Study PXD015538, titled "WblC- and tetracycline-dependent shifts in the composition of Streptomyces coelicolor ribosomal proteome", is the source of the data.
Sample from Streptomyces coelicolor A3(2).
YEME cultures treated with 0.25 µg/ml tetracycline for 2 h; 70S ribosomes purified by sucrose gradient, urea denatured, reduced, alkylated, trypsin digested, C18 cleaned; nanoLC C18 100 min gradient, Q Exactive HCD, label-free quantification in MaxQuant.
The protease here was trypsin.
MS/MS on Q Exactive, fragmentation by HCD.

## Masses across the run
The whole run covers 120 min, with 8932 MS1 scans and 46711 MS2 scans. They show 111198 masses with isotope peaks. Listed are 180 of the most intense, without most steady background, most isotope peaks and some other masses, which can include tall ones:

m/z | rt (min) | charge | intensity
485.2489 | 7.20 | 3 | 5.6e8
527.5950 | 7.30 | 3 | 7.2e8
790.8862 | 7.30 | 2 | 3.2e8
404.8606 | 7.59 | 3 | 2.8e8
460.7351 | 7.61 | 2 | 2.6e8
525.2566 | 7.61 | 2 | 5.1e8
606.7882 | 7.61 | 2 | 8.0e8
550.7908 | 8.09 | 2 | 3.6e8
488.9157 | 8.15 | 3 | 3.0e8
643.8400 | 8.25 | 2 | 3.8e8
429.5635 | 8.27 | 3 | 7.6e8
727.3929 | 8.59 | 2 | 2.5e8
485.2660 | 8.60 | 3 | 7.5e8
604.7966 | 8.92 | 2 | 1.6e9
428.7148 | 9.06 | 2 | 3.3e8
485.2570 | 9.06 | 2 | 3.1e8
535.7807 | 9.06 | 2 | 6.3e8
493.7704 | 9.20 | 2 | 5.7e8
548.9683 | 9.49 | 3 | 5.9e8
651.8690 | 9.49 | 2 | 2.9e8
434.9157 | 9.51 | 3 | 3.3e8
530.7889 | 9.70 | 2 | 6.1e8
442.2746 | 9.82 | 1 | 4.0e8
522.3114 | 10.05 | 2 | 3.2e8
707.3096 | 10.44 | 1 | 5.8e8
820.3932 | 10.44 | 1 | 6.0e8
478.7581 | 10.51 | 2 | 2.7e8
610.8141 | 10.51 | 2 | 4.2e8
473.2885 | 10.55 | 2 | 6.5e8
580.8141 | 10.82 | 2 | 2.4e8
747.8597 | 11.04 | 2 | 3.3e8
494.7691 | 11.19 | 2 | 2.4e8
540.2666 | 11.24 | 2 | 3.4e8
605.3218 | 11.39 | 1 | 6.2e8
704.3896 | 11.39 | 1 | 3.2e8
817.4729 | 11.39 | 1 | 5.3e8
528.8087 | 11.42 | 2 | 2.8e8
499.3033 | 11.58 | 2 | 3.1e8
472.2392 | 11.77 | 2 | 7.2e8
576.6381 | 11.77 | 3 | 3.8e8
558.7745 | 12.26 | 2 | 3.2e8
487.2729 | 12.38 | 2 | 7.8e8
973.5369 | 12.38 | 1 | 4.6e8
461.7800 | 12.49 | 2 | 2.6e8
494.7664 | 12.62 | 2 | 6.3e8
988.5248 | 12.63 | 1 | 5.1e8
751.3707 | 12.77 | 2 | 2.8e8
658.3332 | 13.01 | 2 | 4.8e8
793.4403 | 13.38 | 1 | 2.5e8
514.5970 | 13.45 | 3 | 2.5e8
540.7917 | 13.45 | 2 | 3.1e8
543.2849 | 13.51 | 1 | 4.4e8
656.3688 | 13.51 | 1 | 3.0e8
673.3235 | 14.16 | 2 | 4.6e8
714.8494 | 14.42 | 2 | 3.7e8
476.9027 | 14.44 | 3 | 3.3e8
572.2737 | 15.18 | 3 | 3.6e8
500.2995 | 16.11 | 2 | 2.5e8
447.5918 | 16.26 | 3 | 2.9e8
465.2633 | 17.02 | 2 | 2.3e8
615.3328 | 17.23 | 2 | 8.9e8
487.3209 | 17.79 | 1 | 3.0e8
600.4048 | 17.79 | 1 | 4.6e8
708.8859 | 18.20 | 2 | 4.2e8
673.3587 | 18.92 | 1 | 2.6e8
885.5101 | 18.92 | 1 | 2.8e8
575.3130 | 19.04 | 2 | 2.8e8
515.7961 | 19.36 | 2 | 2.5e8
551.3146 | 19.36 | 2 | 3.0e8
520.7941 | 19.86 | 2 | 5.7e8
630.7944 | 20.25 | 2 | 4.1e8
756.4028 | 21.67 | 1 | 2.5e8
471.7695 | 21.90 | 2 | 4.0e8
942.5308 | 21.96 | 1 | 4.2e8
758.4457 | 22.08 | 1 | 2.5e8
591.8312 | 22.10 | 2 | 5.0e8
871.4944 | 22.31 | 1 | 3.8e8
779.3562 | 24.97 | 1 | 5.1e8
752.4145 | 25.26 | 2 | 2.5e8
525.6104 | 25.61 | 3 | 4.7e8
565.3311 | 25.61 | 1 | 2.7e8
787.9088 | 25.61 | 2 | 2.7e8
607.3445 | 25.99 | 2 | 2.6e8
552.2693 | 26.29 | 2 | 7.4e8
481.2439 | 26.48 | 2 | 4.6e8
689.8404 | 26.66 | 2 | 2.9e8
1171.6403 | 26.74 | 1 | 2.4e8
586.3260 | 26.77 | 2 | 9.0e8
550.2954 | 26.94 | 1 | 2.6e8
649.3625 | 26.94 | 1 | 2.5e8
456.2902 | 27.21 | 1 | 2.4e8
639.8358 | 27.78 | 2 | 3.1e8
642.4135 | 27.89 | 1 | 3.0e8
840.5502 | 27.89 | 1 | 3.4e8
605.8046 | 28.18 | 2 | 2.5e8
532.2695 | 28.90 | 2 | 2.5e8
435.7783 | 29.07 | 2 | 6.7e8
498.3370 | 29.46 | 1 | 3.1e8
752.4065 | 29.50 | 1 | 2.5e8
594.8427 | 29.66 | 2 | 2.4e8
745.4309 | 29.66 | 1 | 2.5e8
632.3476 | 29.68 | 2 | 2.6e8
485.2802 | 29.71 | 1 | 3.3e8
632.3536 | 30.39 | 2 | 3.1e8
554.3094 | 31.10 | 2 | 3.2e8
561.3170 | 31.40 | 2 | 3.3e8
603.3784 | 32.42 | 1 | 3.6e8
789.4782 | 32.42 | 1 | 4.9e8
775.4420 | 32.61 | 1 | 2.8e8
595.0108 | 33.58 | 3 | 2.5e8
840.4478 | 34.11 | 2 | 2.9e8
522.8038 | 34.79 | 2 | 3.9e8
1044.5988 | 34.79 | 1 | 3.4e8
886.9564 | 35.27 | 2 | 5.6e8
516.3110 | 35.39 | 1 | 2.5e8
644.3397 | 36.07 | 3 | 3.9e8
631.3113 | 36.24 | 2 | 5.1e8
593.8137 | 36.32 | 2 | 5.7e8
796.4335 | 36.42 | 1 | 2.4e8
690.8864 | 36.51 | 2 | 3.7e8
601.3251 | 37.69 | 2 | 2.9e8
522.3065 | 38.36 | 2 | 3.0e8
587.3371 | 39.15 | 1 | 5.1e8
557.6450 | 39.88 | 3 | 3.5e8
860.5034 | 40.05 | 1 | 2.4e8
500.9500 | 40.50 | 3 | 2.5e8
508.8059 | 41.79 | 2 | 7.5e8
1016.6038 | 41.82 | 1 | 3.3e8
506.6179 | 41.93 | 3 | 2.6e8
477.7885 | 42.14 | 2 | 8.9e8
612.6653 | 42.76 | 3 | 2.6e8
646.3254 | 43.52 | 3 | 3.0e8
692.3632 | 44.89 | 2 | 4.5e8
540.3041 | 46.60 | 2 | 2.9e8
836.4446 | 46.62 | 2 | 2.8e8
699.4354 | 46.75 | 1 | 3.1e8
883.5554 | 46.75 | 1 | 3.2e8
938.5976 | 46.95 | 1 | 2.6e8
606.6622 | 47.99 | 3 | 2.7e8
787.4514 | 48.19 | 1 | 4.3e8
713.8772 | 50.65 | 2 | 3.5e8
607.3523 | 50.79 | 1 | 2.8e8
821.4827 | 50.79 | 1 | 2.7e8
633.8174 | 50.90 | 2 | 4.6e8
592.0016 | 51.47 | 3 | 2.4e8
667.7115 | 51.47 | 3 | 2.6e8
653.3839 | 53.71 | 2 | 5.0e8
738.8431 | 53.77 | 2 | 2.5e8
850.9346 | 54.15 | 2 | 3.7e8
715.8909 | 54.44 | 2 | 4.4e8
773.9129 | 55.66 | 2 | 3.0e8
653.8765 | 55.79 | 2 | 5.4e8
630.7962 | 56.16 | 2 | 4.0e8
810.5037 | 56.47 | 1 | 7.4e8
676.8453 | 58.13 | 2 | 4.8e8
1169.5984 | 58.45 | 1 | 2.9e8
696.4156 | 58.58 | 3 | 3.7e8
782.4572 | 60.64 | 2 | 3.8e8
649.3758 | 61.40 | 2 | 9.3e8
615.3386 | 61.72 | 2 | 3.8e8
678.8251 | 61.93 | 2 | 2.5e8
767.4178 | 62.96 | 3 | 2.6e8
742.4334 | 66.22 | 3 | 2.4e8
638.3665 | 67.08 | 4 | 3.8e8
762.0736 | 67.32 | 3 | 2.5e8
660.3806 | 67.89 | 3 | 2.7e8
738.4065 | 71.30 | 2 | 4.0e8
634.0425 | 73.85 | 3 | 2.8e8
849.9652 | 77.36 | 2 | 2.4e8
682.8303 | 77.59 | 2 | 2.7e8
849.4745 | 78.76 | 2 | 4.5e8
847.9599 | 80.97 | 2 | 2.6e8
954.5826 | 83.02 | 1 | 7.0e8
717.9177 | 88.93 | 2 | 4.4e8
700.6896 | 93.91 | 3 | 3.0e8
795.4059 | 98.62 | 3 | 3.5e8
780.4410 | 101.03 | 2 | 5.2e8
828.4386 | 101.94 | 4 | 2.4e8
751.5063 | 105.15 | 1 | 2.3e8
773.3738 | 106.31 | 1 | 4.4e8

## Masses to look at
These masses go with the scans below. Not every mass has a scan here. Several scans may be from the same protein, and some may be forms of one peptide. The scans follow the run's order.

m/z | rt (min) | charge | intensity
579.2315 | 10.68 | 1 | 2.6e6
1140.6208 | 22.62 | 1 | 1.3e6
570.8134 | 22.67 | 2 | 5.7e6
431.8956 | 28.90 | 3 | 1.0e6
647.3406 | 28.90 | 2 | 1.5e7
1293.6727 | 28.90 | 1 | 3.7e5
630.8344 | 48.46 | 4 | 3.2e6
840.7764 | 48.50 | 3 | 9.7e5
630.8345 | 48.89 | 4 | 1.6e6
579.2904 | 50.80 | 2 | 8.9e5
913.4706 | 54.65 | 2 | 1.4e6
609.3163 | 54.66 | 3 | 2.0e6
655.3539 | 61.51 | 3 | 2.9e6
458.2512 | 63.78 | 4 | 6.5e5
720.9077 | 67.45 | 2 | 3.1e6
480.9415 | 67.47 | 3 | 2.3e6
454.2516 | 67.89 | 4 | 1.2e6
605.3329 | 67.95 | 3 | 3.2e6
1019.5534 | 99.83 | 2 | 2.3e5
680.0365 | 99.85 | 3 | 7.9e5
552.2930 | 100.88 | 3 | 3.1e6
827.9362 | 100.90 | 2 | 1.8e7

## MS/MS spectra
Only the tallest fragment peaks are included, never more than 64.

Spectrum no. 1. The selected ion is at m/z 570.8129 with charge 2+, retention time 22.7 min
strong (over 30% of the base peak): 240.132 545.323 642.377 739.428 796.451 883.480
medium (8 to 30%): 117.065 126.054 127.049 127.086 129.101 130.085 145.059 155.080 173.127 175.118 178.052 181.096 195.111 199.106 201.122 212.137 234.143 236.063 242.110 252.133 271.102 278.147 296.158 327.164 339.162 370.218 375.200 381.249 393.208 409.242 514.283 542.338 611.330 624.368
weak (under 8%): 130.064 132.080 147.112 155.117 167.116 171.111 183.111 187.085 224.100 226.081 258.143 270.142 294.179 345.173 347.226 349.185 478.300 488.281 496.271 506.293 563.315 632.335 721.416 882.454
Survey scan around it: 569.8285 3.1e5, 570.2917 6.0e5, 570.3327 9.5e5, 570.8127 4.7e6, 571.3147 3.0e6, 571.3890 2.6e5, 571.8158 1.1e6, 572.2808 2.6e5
Possible peptides: {"GSLSGPPPTISK": "99%"}
Ions assigned: 117.065 -> a2, 127.049 -> b2-H2O, 127.086 -> int(GP-CO), 129.101 -> y1-H2O, 130.085 -> y1-NH3, 145.059 -> b2, 147.112 -> y1, 155.080 -> int(GP), 167.116 -> int(PP-CO), 171.111 -> int(PT-CO), 173.127 -> int(SL-CO), 181.096 -> int(PT-H2O), 183.111 -> int(SL-H2O), 195.111 -> int(PP), 199.106 -> int(PT), 201.122 -> int(SL), 224.100 -> int(SGP-H2O), 234.143 -> y2, 240.132 -> b3-H2O, 242.110 -> int(SGP), 252.133 -> int(GPP), 258.143 -> b3, 278.147 -> int(PPT-H2O), 296.158 -> int(PPT), 327.164 -> b4-H2O, 339.162 -> int(SGPP), 345.173 -> b4, 347.226 -> y3, 349.185 -> int(GPPP), 370.218 -> y7^2, 393.208 -> int(PPPT), 409.242 -> int(PPTI), 496.271 -> int(PPTIS), 506.293 -> int(PPPTI), 545.323 -> y5, 624.368 -> y6-H2O, 642.377 -> y6, 721.416 -> y7-H2O, 739.428 -> y7, 796.451 -> y8, 883.480 -> y9

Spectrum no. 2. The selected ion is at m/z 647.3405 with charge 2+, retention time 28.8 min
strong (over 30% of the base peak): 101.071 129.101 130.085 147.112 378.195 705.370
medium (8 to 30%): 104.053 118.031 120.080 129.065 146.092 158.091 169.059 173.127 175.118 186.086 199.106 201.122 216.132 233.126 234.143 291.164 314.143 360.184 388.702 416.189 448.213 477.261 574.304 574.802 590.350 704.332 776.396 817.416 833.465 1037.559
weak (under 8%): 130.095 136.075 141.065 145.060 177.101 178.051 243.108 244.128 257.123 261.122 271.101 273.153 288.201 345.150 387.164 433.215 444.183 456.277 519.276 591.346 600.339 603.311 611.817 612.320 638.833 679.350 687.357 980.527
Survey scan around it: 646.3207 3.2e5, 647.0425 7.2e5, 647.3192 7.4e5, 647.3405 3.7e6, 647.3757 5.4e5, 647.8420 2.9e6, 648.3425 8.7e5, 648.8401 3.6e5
Possible peptides: {"AGQGFKDLVSGSK": "99%"}
Ions assigned: 101.071 -> a2, 120.080 -> imm(F), 129.065 -> b2, 129.101 -> y1-H2O, 130.085 -> y1-NH3, 145.060 -> int(SG), 147.112 -> y1, 158.091 -> int(GQ-CO), 186.086 -> int(GQ), 216.132 -> y2-H2O, 234.143 -> y2, 243.108 -> int(GQG), 244.128 -> int(KD), 257.123 -> b3, 273.153 -> y3-H2O, 291.164 -> y3, 314.143 -> b4, 360.184 -> y4-H2O, 378.195 -> y4, 444.183 -> b5-NH3, 448.213 -> int(GFKD), 456.277 -> int(KDLV), 477.261 -> y5, 519.276 -> y10^2, 574.304 -> y11-H2O^2, 574.802 -> y11-NH3^2, 590.350 -> y6, 603.311 -> y12-NH3^2, 611.817 -> y12^2, 612.320 -> y12^2+i, 638.833 -> precursor-NH3^2, 687.357 -> y7-H2O, 704.332 -> b7, 705.370 -> y7, 817.416 -> b8, 833.465 -> y8, 980.527 -> y9, 1037.559 -> y10

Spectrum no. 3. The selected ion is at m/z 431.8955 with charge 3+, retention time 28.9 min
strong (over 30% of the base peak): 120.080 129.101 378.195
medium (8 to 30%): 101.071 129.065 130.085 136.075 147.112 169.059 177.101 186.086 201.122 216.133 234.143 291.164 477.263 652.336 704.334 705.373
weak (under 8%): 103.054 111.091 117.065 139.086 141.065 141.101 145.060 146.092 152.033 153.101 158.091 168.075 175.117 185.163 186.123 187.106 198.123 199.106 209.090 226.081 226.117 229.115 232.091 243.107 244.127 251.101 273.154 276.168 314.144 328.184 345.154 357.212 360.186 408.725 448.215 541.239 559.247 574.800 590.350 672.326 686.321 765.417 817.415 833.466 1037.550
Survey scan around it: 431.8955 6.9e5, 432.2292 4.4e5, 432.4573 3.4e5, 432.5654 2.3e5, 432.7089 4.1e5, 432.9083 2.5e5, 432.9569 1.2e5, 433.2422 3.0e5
The same neutral mass as scan 2, in a different charge state and at about the same time. The peaks in common include scan 2's y2, y3, y4, y5, y6, y7, y8 and y10.
Possible peptides: {"AGQGFKDLVSGSK": "99%"}
Ions assigned: 101.071 -> a2, 117.065 -> int(SG-CO), 120.080 -> imm(F), 129.065 -> b2, 129.101 -> y1-H2O, 130.085 -> y1-NH3, 145.060 -> int(SG), 147.112 -> y1, 158.091 -> int(GQ-CO), 186.086 -> int(GQ), 187.106 -> int(VS), 201.122 -> int(DL-CO), 216.133 -> y2-H2O, 229.115 -> int(DL), 232.091 -> int(SGS), 234.143 -> y2, 243.107 -> int(GQG), 244.127 -> int(KD), 273.154 -> y3-H2O, 276.168 -> int(FK), 291.164 -> y3, 314.144 -> b4, 328.184 -> int(DLV), 357.212 -> int(KDL), 360.186 -> y4-H2O, 378.195 -> y4, 408.725 -> y8-NH3^2, 448.215 -> int(GFKD), 477.263 -> y5, 574.800 -> y11-NH3^2, 590.350 -> y6, 686.321 -> b7-H2O, 704.334 -> b7, 705.373 -> y7, 817.415 -> b8, 833.466 -> y8, 1037.550 -> y10

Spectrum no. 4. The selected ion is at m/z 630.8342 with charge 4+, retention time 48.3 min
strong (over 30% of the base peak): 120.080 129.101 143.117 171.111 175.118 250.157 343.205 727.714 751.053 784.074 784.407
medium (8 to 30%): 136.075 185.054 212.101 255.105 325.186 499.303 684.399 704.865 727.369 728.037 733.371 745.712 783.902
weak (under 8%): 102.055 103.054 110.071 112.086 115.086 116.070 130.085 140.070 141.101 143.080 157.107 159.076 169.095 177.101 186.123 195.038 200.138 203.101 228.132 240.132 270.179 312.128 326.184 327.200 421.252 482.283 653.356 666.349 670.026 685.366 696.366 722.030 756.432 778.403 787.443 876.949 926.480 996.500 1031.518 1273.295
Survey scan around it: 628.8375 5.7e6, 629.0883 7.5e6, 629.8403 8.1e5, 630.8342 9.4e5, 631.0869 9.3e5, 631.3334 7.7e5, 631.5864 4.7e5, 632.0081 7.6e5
Possible peptides: {"AVVAGDRVSVTGFGSFEKVDRPAR": "99%"}
Ions assigned: 102.055 -> imm(E), 112.086 -> imm(R-NH3), 120.080 -> imm(F), 141.101 -> int(PA-CO), 143.117 -> a2, 157.107 -> y1-H2O, 159.076 -> int(TG), 169.095 -> int(PA), 171.111 -> b2, 175.118 -> y1, 228.132 -> int(VAG), 250.157 -> y4^2, 270.179 -> b3, 326.184 -> y3-NH3, 327.200 -> int(VVAG), 343.205 -> y3, 421.252 -> y7^2, 482.283 -> y4-NH3, 499.303 -> y4, 670.026 -> y18^3, 696.366 -> y6-NH3, 704.865 -> y12^2, 727.369 -> y20^3, 733.371 -> y13^2, 751.053 -> y21^3, 783.902 -> y14^2, 784.074 -> y22^3, 784.407 -> y22^3+i, 876.949 -> y16^2, 926.480 -> y17^2

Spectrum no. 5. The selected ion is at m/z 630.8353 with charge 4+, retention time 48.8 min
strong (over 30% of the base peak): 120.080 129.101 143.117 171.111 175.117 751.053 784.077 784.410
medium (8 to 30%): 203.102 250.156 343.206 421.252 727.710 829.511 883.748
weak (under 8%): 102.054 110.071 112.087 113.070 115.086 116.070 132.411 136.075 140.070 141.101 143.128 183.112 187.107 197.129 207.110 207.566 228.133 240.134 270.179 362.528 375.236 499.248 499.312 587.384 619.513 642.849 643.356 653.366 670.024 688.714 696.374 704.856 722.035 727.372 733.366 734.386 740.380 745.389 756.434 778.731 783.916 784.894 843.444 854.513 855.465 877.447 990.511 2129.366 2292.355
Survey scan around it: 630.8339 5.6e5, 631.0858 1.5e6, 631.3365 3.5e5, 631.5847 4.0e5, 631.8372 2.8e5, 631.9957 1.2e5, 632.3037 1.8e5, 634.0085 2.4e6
The same precursor as scan 4. Recurring here: that scan's y4^2, y7^2, y12^2, y13^2, y18^3, y20^3, y21^3 and y22^3.
Possible peptides: {"AVVAGDRVSVTGFGSFEKVDRPAR": "90%"}
Ions assigned: 102.054 -> imm(E), 112.087 -> imm(R-NH3), 120.080 -> imm(F), 143.117 -> a2, 171.111 -> b2, 175.117 -> y1, 187.107 -> int(VS), 228.133 -> int(VAG), 250.156 -> y4^2, 270.179 -> b3, 343.206 -> y3, 421.252 -> y7^2, 499.312 -> y4, 670.024 -> y18^3, 696.374 -> y6-NH3, 704.856 -> y12^2, 727.372 -> y20^3, 727.710 -> y20^3+i, 733.366 -> y13^2, 751.053 -> y21^3, 784.077 -> y22^3, 784.410 -> y22^3+i, 855.465 -> b9

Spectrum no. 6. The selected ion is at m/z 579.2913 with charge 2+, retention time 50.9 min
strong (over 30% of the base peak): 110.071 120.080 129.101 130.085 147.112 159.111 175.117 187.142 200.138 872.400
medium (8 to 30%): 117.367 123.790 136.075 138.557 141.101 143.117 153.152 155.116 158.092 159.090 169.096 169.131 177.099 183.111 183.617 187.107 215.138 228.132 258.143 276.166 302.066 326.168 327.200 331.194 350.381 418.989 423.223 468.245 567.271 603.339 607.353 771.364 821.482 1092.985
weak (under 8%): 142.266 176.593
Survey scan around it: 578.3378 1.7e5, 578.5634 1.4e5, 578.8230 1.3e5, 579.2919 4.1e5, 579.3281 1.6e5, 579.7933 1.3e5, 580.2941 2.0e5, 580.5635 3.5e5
Possible peptides: {"VSVTGFGSFEK": "99%"}
Ions assigned: 120.080 -> imm(F), 129.101 -> y1-H2O, 130.085 -> y1-NH3, 147.112 -> y1, 159.111 -> a2, 169.096 -> b2-H2O, 187.107 -> b2, 258.143 -> y2-H2O, 423.223 -> y3, 567.271 -> y5, 771.364 -> y7, 872.400 -> y8

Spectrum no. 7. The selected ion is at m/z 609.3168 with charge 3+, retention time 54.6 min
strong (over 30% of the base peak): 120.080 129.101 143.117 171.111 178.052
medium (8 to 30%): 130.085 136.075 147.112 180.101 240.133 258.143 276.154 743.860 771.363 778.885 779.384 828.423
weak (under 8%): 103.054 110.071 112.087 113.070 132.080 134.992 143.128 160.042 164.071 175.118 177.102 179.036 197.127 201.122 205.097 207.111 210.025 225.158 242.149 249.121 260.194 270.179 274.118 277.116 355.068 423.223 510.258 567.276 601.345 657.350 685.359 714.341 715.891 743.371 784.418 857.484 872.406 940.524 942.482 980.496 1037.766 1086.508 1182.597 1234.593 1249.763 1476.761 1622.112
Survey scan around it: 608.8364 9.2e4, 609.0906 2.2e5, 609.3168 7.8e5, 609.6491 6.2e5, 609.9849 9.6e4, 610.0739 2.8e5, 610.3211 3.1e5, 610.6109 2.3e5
Against scan 6, the neutral mass is about 668.36 Da heavier. Recurring here: scan 6's y1, y3, y5, y7 and y8.
Possible peptides: {"AVVAGDRVSVTGFGSFEK": "99%"}
Ions assigned: 112.087 -> imm(R-NH3), 120.080 -> imm(F), 129.101 -> y1-H2O, 130.085 -> y1-NH3, 143.117 -> a2, 147.112 -> y1, 171.111 -> b2, 177.102 -> int(GF-CO), 201.122 -> int(VT), 205.097 -> int(GF), 249.121 -> int(FE-CO), 258.143 -> y2-H2O, 270.179 -> b3, 276.154 -> y2, 277.116 -> int(FE), 423.223 -> y3, 510.258 -> y4, 567.276 -> y5, 657.350 -> y12^2, 714.341 -> y6, 743.371 -> y14^2, 771.363 -> y7, 778.885 -> y15^2, 779.384 -> y15^2+i, 828.423 -> y16^2, 872.406 -> y8

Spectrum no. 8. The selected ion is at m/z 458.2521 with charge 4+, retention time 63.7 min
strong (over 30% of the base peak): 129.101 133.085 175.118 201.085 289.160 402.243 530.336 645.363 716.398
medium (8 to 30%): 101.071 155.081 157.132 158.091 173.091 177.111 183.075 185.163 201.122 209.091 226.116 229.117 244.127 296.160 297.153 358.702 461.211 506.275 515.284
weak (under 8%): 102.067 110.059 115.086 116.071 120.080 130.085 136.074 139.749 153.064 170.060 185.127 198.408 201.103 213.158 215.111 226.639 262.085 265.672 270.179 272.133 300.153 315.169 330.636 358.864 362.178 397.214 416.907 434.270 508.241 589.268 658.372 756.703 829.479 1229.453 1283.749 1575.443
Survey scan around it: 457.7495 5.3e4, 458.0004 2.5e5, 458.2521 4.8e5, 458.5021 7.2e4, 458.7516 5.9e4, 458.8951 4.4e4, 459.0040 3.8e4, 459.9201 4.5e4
Possible peptides: {"M[Oxidation]NKAQLVEAIADKLGGR": "99%"}
Ions assigned: 101.071 -> imm(Q), 157.132 -> int(AI-CO), 158.091 -> y1-NH3, 173.091 -> int(EA-CO), 175.118 -> y1, 183.075 -> int(EA-H2O), 185.127 -> int(AI), 185.163 -> int(LV-CO), 201.085 -> int(EA), 201.122 -> int(VE-CO), 213.158 -> int(LV), 215.111 -> y2-NH3, 229.117 -> int(VE), 244.127 -> int(DK), 262.085 -> b2, 265.672 -> y5^2, 272.133 -> y3-NH3, 289.160 -> y3, 300.153 -> int(VEA), 358.702 -> y7^2, 362.178 -> a3, 397.214 -> b4-CH4SO, 402.243 -> y4, 461.211 -> b4, 506.275 -> y10-H2O^2, 515.284 -> y10^2, 530.336 -> y5, 589.268 -> b5, 645.363 -> y6, 716.398 -> y7, 829.479 -> y8

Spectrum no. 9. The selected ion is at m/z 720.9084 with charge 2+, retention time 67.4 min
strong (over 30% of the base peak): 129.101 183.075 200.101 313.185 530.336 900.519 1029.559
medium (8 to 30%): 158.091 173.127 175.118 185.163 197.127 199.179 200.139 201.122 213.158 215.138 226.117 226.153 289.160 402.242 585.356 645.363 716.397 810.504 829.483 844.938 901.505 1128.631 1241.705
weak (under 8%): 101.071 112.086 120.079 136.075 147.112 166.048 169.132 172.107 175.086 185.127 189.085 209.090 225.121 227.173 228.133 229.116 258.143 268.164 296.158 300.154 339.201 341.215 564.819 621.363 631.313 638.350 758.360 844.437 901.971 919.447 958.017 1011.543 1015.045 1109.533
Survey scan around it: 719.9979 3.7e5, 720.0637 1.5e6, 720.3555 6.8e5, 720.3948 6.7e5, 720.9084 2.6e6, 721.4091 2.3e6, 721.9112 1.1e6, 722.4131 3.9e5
Against scan 8, this peptide measures about 389.18 Da lighter. The peaks in common include that scan's y1, y3, y4, y5, y6, y7 and y8.
Possible peptides: {"AQLVEAIADKLGGR": "99%"}
Ions assigned: 101.071 -> imm(Q), 112.086 -> imm(R-NH3), 158.091 -> y1-NH3, 172.107 -> a2, 175.118 -> y1, 183.075 -> b2-NH3, 185.127 -> int(AI), 185.163 -> int(LV-CO), 200.101 -> b2, 201.122 -> int(VE-CO), 213.158 -> int(LV), 228.133 -> int(LGG), 229.116 -> int(VE), 289.160 -> y3, 296.158 -> b3-NH3, 300.154 -> int(VEA), 313.185 -> b3, 341.215 -> int(QLV), 402.242 -> y4, 530.336 -> y5, 564.819 -> y11^2, 621.363 -> y12^2, 645.363 -> y6, 716.397 -> y7, 829.483 -> y8, 900.519 -> y9, 1011.543 -> y10-H2O, 1029.559 -> y10, 1128.631 -> y11, 1241.705 -> y12

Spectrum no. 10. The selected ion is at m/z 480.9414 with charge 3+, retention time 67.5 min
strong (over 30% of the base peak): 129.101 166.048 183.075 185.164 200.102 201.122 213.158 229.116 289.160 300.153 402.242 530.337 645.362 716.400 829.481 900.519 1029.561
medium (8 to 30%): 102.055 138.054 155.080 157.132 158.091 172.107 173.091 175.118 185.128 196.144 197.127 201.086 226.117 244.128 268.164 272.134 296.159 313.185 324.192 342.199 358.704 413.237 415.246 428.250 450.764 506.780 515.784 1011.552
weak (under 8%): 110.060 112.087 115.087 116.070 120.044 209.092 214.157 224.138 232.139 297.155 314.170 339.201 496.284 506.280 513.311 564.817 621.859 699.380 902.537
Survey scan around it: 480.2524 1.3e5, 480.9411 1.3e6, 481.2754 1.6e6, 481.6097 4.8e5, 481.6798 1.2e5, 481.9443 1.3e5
The same neutral mass as scan 9, at another charge and at about the same time. The peaks in common include scan 9's y4, y5, y6, y7, y8, y9, y10 and y11^2.
Possible peptides: {"AQLVEAIADKLGGR": "99%"}
Ions assigned: 102.055 -> imm(E), 112.087 -> imm(R-NH3), 157.132 -> int(AI-CO), 158.091 -> y1-NH3, 172.107 -> a2, 173.091 -> int(EA-CO), 175.118 -> y1, 183.075 -> b2-NH3, 185.128 -> int(AI), 185.164 -> int(LV-CO), 200.102 -> b2, 201.086 -> int(EA), 201.122 -> int(VE-CO), 213.158 -> int(LV), 229.116 -> int(VE), 232.139 -> y2, 244.128 -> int(DK), 272.134 -> y3-NH3, 289.160 -> y3, 296.159 -> b3-NH3, 300.153 -> int(VEA), 313.185 -> b3, 314.170 -> int(EAI), 324.192 -> int(LVE-H2O), 342.199 -> int(LVE), 358.704 -> y7^2, 402.242 -> y4, 413.237 -> int(LVEA), 415.246 -> y8^2, 428.250 -> int(IADK), 450.764 -> y9^2, 506.280 -> y10-H2O^2, 513.311 -> y5-NH3, 530.337 -> y5, 564.817 -> y11^2, 645.362 -> y6, 699.380 -> y7-NH3, 716.400 -> y7, 829.481 -> y8, 900.519 -> y9, 1011.552 -> y10-H2O, 1029.561 -> y10

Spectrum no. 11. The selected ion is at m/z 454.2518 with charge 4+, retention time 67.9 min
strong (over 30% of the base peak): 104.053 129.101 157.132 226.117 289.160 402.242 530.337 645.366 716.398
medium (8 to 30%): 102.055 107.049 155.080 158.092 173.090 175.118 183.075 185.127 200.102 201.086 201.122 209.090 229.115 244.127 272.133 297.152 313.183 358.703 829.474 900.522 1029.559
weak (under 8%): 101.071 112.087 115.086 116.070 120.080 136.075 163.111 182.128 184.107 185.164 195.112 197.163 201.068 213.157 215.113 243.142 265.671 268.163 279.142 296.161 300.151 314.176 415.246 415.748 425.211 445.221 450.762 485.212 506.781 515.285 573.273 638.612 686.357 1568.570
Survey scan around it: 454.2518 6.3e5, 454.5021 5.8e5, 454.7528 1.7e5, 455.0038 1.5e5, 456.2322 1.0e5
Compared with scan 8, the neutral mass is about 16.00 Da lighter. The peaks in common include scan 8's y4, y5, y5^2, y6, y7, y7^2, y8 and y10^2. Shifted by that mass: scan 8's b4 to 445.221, b5 to 573.273.
Possible peptides: {"MNKAQLVEAIADKLGGR": "99%"}
Ions assigned: 101.071 -> imm(Q), 102.055 -> imm(E), 104.053 -> imm(M), 112.087 -> imm(R-NH3), 157.132 -> int(AI-CO), 158.092 -> y1-NH3, 173.090 -> int(EA-CO), 175.118 -> y1, 183.075 -> int(EA-H2O), 185.127 -> int(AI), 185.164 -> int(LV-CO), 200.102 -> int(AQ), 201.086 -> int(EA), 201.122 -> int(VE-CO), 213.157 -> int(LV), 215.113 -> y2-NH3, 229.115 -> int(VE), 243.142 -> int(NK), 244.127 -> int(DK), 265.671 -> y5^2, 272.133 -> y3-NH3, 289.160 -> y3, 300.151 -> int(VEA), 313.183 -> int(AQL), 314.176 -> y6-H2O^2, 358.703 -> y7^2, 402.242 -> y4, 415.246 -> y8^2, 445.221 -> b4, 450.762 -> y9^2, 515.285 -> y10^2, 530.337 -> y5, 573.273 -> b5, 645.366 -> y6, 686.357 -> b6, 716.398 -> y7, 829.474 -> y8, 900.522 -> y9, 1029.559 -> y10

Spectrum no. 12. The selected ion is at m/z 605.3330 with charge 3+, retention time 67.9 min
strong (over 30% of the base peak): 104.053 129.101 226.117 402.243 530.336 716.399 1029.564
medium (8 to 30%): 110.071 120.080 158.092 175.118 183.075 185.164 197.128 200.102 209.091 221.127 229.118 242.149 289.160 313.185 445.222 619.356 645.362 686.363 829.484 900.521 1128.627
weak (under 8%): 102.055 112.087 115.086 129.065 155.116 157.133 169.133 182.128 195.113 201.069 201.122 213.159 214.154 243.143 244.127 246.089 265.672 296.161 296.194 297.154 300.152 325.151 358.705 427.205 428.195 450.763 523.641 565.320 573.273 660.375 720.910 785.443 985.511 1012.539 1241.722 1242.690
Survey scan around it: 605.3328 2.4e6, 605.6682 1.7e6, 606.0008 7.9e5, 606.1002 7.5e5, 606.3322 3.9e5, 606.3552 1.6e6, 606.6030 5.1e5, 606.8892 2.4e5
Same neutral mass as scan 11, at another charge and at about the same time. The peaks in common include scan 11's y5^2, y6, y7, y7^2, y8, y9, y9^2 and y10.
Possible peptides: {"MNKAQLVEAIADKLGGR": "99%"}
Ions assigned: 102.055 -> imm(E), 104.053 -> imm(M), 112.087 -> imm(R-NH3), 158.092 -> y1-NH3, 175.118 -> y1, 185.164 -> int(LV-CO), 200.102 -> int(AQ), 201.122 -> int(VE-CO), 213.159 -> int(LV), 214.154 -> int(QL-CO), 229.118 -> int(VE), 242.149 -> int(QL), 243.143 -> int(NK), 244.127 -> int(DK), 246.089 -> b2, 265.672 -> y5^2, 289.160 -> y3, 300.152 -> int(VEA), 313.185 -> int(AQL), 358.705 -> y7^2, 402.243 -> y4, 427.205 -> b4-H2O, 428.195 -> b4-NH3, 445.222 -> b4, 450.763 -> y9^2, 523.641 -> y15^3, 530.336 -> y5, 573.273 -> b5, 645.362 -> y6, 686.363 -> b6, 716.399 -> y7, 720.910 -> y14^2, 829.484 -> y8, 900.521 -> y9, 985.511 -> b9, 1012.539 -> y10-NH3, 1029.564 -> y10, 1128.627 -> y11, 1241.722 -> y12

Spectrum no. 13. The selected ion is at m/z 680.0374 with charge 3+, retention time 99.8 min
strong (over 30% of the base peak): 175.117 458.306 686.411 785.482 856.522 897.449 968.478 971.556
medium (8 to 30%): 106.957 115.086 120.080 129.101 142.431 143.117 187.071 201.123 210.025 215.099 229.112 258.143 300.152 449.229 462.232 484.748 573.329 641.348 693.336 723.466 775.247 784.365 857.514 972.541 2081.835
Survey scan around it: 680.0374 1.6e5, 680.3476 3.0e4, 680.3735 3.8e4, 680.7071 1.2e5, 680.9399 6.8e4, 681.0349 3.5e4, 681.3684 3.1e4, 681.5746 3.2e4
Possible peptides: {"LGGRQQAADAVDAVLDALVR": "90%"}
Ions assigned: 143.117 -> a2, 175.117 -> y1, 187.071 -> int(AD), 300.152 -> int(LDA), 449.229 -> b9^2, 458.306 -> y4, 484.748 -> b10^2, 573.329 -> y5, 686.411 -> y6, 785.482 -> y7, 856.522 -> y8, 897.449 -> b9, 968.478 -> b10, 971.556 -> y9

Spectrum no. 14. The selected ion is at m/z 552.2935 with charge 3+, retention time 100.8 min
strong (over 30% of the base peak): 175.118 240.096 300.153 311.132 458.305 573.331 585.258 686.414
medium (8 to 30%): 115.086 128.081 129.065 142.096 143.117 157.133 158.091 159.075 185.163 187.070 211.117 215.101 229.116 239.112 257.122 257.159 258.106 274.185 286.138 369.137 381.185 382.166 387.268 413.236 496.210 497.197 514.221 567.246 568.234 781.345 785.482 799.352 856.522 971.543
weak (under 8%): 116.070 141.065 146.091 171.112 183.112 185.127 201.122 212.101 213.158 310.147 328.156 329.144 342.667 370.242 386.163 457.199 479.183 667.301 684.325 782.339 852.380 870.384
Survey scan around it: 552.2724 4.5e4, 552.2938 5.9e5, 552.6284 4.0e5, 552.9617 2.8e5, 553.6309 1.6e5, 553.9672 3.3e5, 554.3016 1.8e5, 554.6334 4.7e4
Relative to scan 13, this peptide measures about 383.23 Da lighter. Shared peaks include scan 13's y1, y4, y5, y6, y7, y8 and y9. Shifted by that mass: that scan's b9 to 514.221 (b5 here), b10 to 585.258 (b6 here).
Possible peptides: {"QQAADAVDAVLDALVR": "99%"}
Ions assigned: 143.117 -> int(AV-CO), 157.133 -> int(AL-CO), 158.091 -> y1-NH3, 159.075 -> int(AD-CO), 171.112 -> int(AV), 175.118 -> y1, 185.127 -> int(AL), 185.163 -> int(VL-CO), 187.070 -> int(AD), 201.122 -> int(LD-CO), 213.158 -> int(VL), 215.101 -> int(VD), 229.116 -> int(LD), 239.112 -> b2-H2O, 240.096 -> b2-NH3, 257.122 -> b2, 257.159 -> y2-NH3, 258.106 -> int(AAD), 274.185 -> y2, 286.138 -> int(DAV), 300.153 -> int(LDA), 310.147 -> b3-H2O, 311.132 -> b3-NH3, 328.156 -> b3, 329.144 -> int(AADA), 370.242 -> y3-NH3, 381.185 -> b4-H2O, 382.166 -> b4-NH3, 386.163 -> int(QAAD), 387.268 -> y3, 413.236 -> int(LDAL), 458.305 -> y4, 496.210 -> b5-H2O, 497.197 -> b5-NH3, 514.221 -> b5, 567.246 -> b6-H2O, 568.234 -> b6-NH3, 573.331 -> y5, 585.258 -> b6, 667.301 -> b7-NH3, 684.325 -> b7, 686.414 -> y6, 781.345 -> b8-H2O, 785.482 -> y7, 799.352 -> b8, 852.380 -> b9-H2O, 856.522 -> y8, 870.384 -> b9, 971.543 -> y9

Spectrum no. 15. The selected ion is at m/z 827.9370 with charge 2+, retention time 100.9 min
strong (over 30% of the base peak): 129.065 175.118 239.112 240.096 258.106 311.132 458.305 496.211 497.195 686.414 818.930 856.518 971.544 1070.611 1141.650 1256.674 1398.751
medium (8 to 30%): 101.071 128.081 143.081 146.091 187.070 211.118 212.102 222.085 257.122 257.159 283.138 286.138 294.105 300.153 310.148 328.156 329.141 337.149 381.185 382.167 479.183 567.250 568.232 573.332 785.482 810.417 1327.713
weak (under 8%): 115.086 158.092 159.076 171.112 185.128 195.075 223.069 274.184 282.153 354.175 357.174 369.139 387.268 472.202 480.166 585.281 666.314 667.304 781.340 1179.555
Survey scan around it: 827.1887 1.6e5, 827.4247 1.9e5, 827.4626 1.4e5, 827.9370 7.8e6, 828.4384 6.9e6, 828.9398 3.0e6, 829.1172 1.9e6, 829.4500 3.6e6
Same neutral mass as scan 14, in a different charge state and at about the same time. The peaks in common include scan 14's y2, y3, y4, y5, y6, y7, y8 and y9.
Possible peptides: {"QQAADAVDAVLDALVR": "99%"}
Ions assigned: 101.071 -> a1, 115.086 -> int(AA-CO), 143.081 -> int(AA), 158.092 -> y1-NH3, 159.076 -> int(AD-CO), 171.112 -> int(AV), 175.118 -> y1, 185.128 -> int(AL), 187.070 -> int(AD), 239.112 -> b2-H2O, 240.096 -> b2-NH3, 257.122 -> b2, 257.159 -> y2-NH3, 258.106 -> int(AAD), 274.184 -> y2, 286.138 -> int(DAV), 300.153 -> int(LDA), 310.148 -> b3-H2O, 311.132 -> b3-NH3, 328.156 -> b3, 329.141 -> int(AADA), 357.174 -> int(ADAV), 381.185 -> b4-H2O, 382.167 -> b4-NH3, 387.268 -> y3, 458.305 -> y4, 496.211 -> b5-H2O, 497.195 -> b5-NH3, 567.250 -> b6-H2O, 568.232 -> b6-NH3, 573.332 -> y5, 666.314 -> b7-H2O, 667.304 -> b7-NH3, 686.414 -> y6, 781.340 -> b8-H2O, 785.482 -> y7, 818.930 -> precursor-H2O^2, 856.518 -> y8, 971.544 -> y9, 1070.611 -> y10, 1141.650 -> y11, 1179.555 -> b12-H2O, 1256.674 -> y12, 1327.713 -> y13, 1398.751 -> y14

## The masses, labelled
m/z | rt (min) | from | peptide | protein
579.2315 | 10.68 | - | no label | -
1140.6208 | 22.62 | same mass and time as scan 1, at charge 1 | GSLSGPPPTISK | hup2
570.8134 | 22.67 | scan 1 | GSLSGPPPTISK | hup2
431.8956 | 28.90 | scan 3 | AGQGFKDLVSGSK | hup2
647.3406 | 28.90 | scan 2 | AGQGFKDLVSGSK | hup2
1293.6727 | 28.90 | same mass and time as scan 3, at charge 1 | AGQGFKDLVSGSK | hup2
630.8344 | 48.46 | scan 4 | AVVAGDRVSVTGFGSFEKVDRPAR | hup2
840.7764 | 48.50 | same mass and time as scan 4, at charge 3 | AVVAGDRVSVTGFGSFEKVDRPAR | hup2
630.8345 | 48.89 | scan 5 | AVVAGDRVSVTGFGSFEKVDRPAR | hup2
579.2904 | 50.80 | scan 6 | VSVTGFGSFEK | hup2
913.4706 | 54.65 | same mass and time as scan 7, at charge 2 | AVVAGDRVSVTGFGSFEK | hup2
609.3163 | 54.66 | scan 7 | AVVAGDRVSVTGFGSFEK | hup2
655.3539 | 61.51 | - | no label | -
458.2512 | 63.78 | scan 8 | M[Oxidation]NKAQLVEAIADKLGGR | hup2
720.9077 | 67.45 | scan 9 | AQLVEAIADKLGGR | hup2
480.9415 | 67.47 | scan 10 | AQLVEAIADKLGGR | hup2
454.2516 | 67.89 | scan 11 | MNKAQLVEAIADKLGGR | hup2
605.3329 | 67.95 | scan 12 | MNKAQLVEAIADKLGGR | hup2
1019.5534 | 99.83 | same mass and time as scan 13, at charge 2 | LGGRQQAADAVDAVLDALVR | hup2
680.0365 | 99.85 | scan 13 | LGGRQQAADAVDAVLDALVR | hup2
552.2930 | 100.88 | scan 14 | QQAADAVDAVLDALVR | hup2
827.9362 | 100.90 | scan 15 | QQAADAVDAVLDALVR | hup2

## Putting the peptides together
- Scans 1, 2, 3, 4, 5, 6, 7, 8, 9, 10, 11, 12, 13, 14 and 15: 9 peptides of DNA-binding protein HU 2 (hup2, P0A3H7). These scans cover residues 1-57, 80-92 and 107-118 of its 218 residues.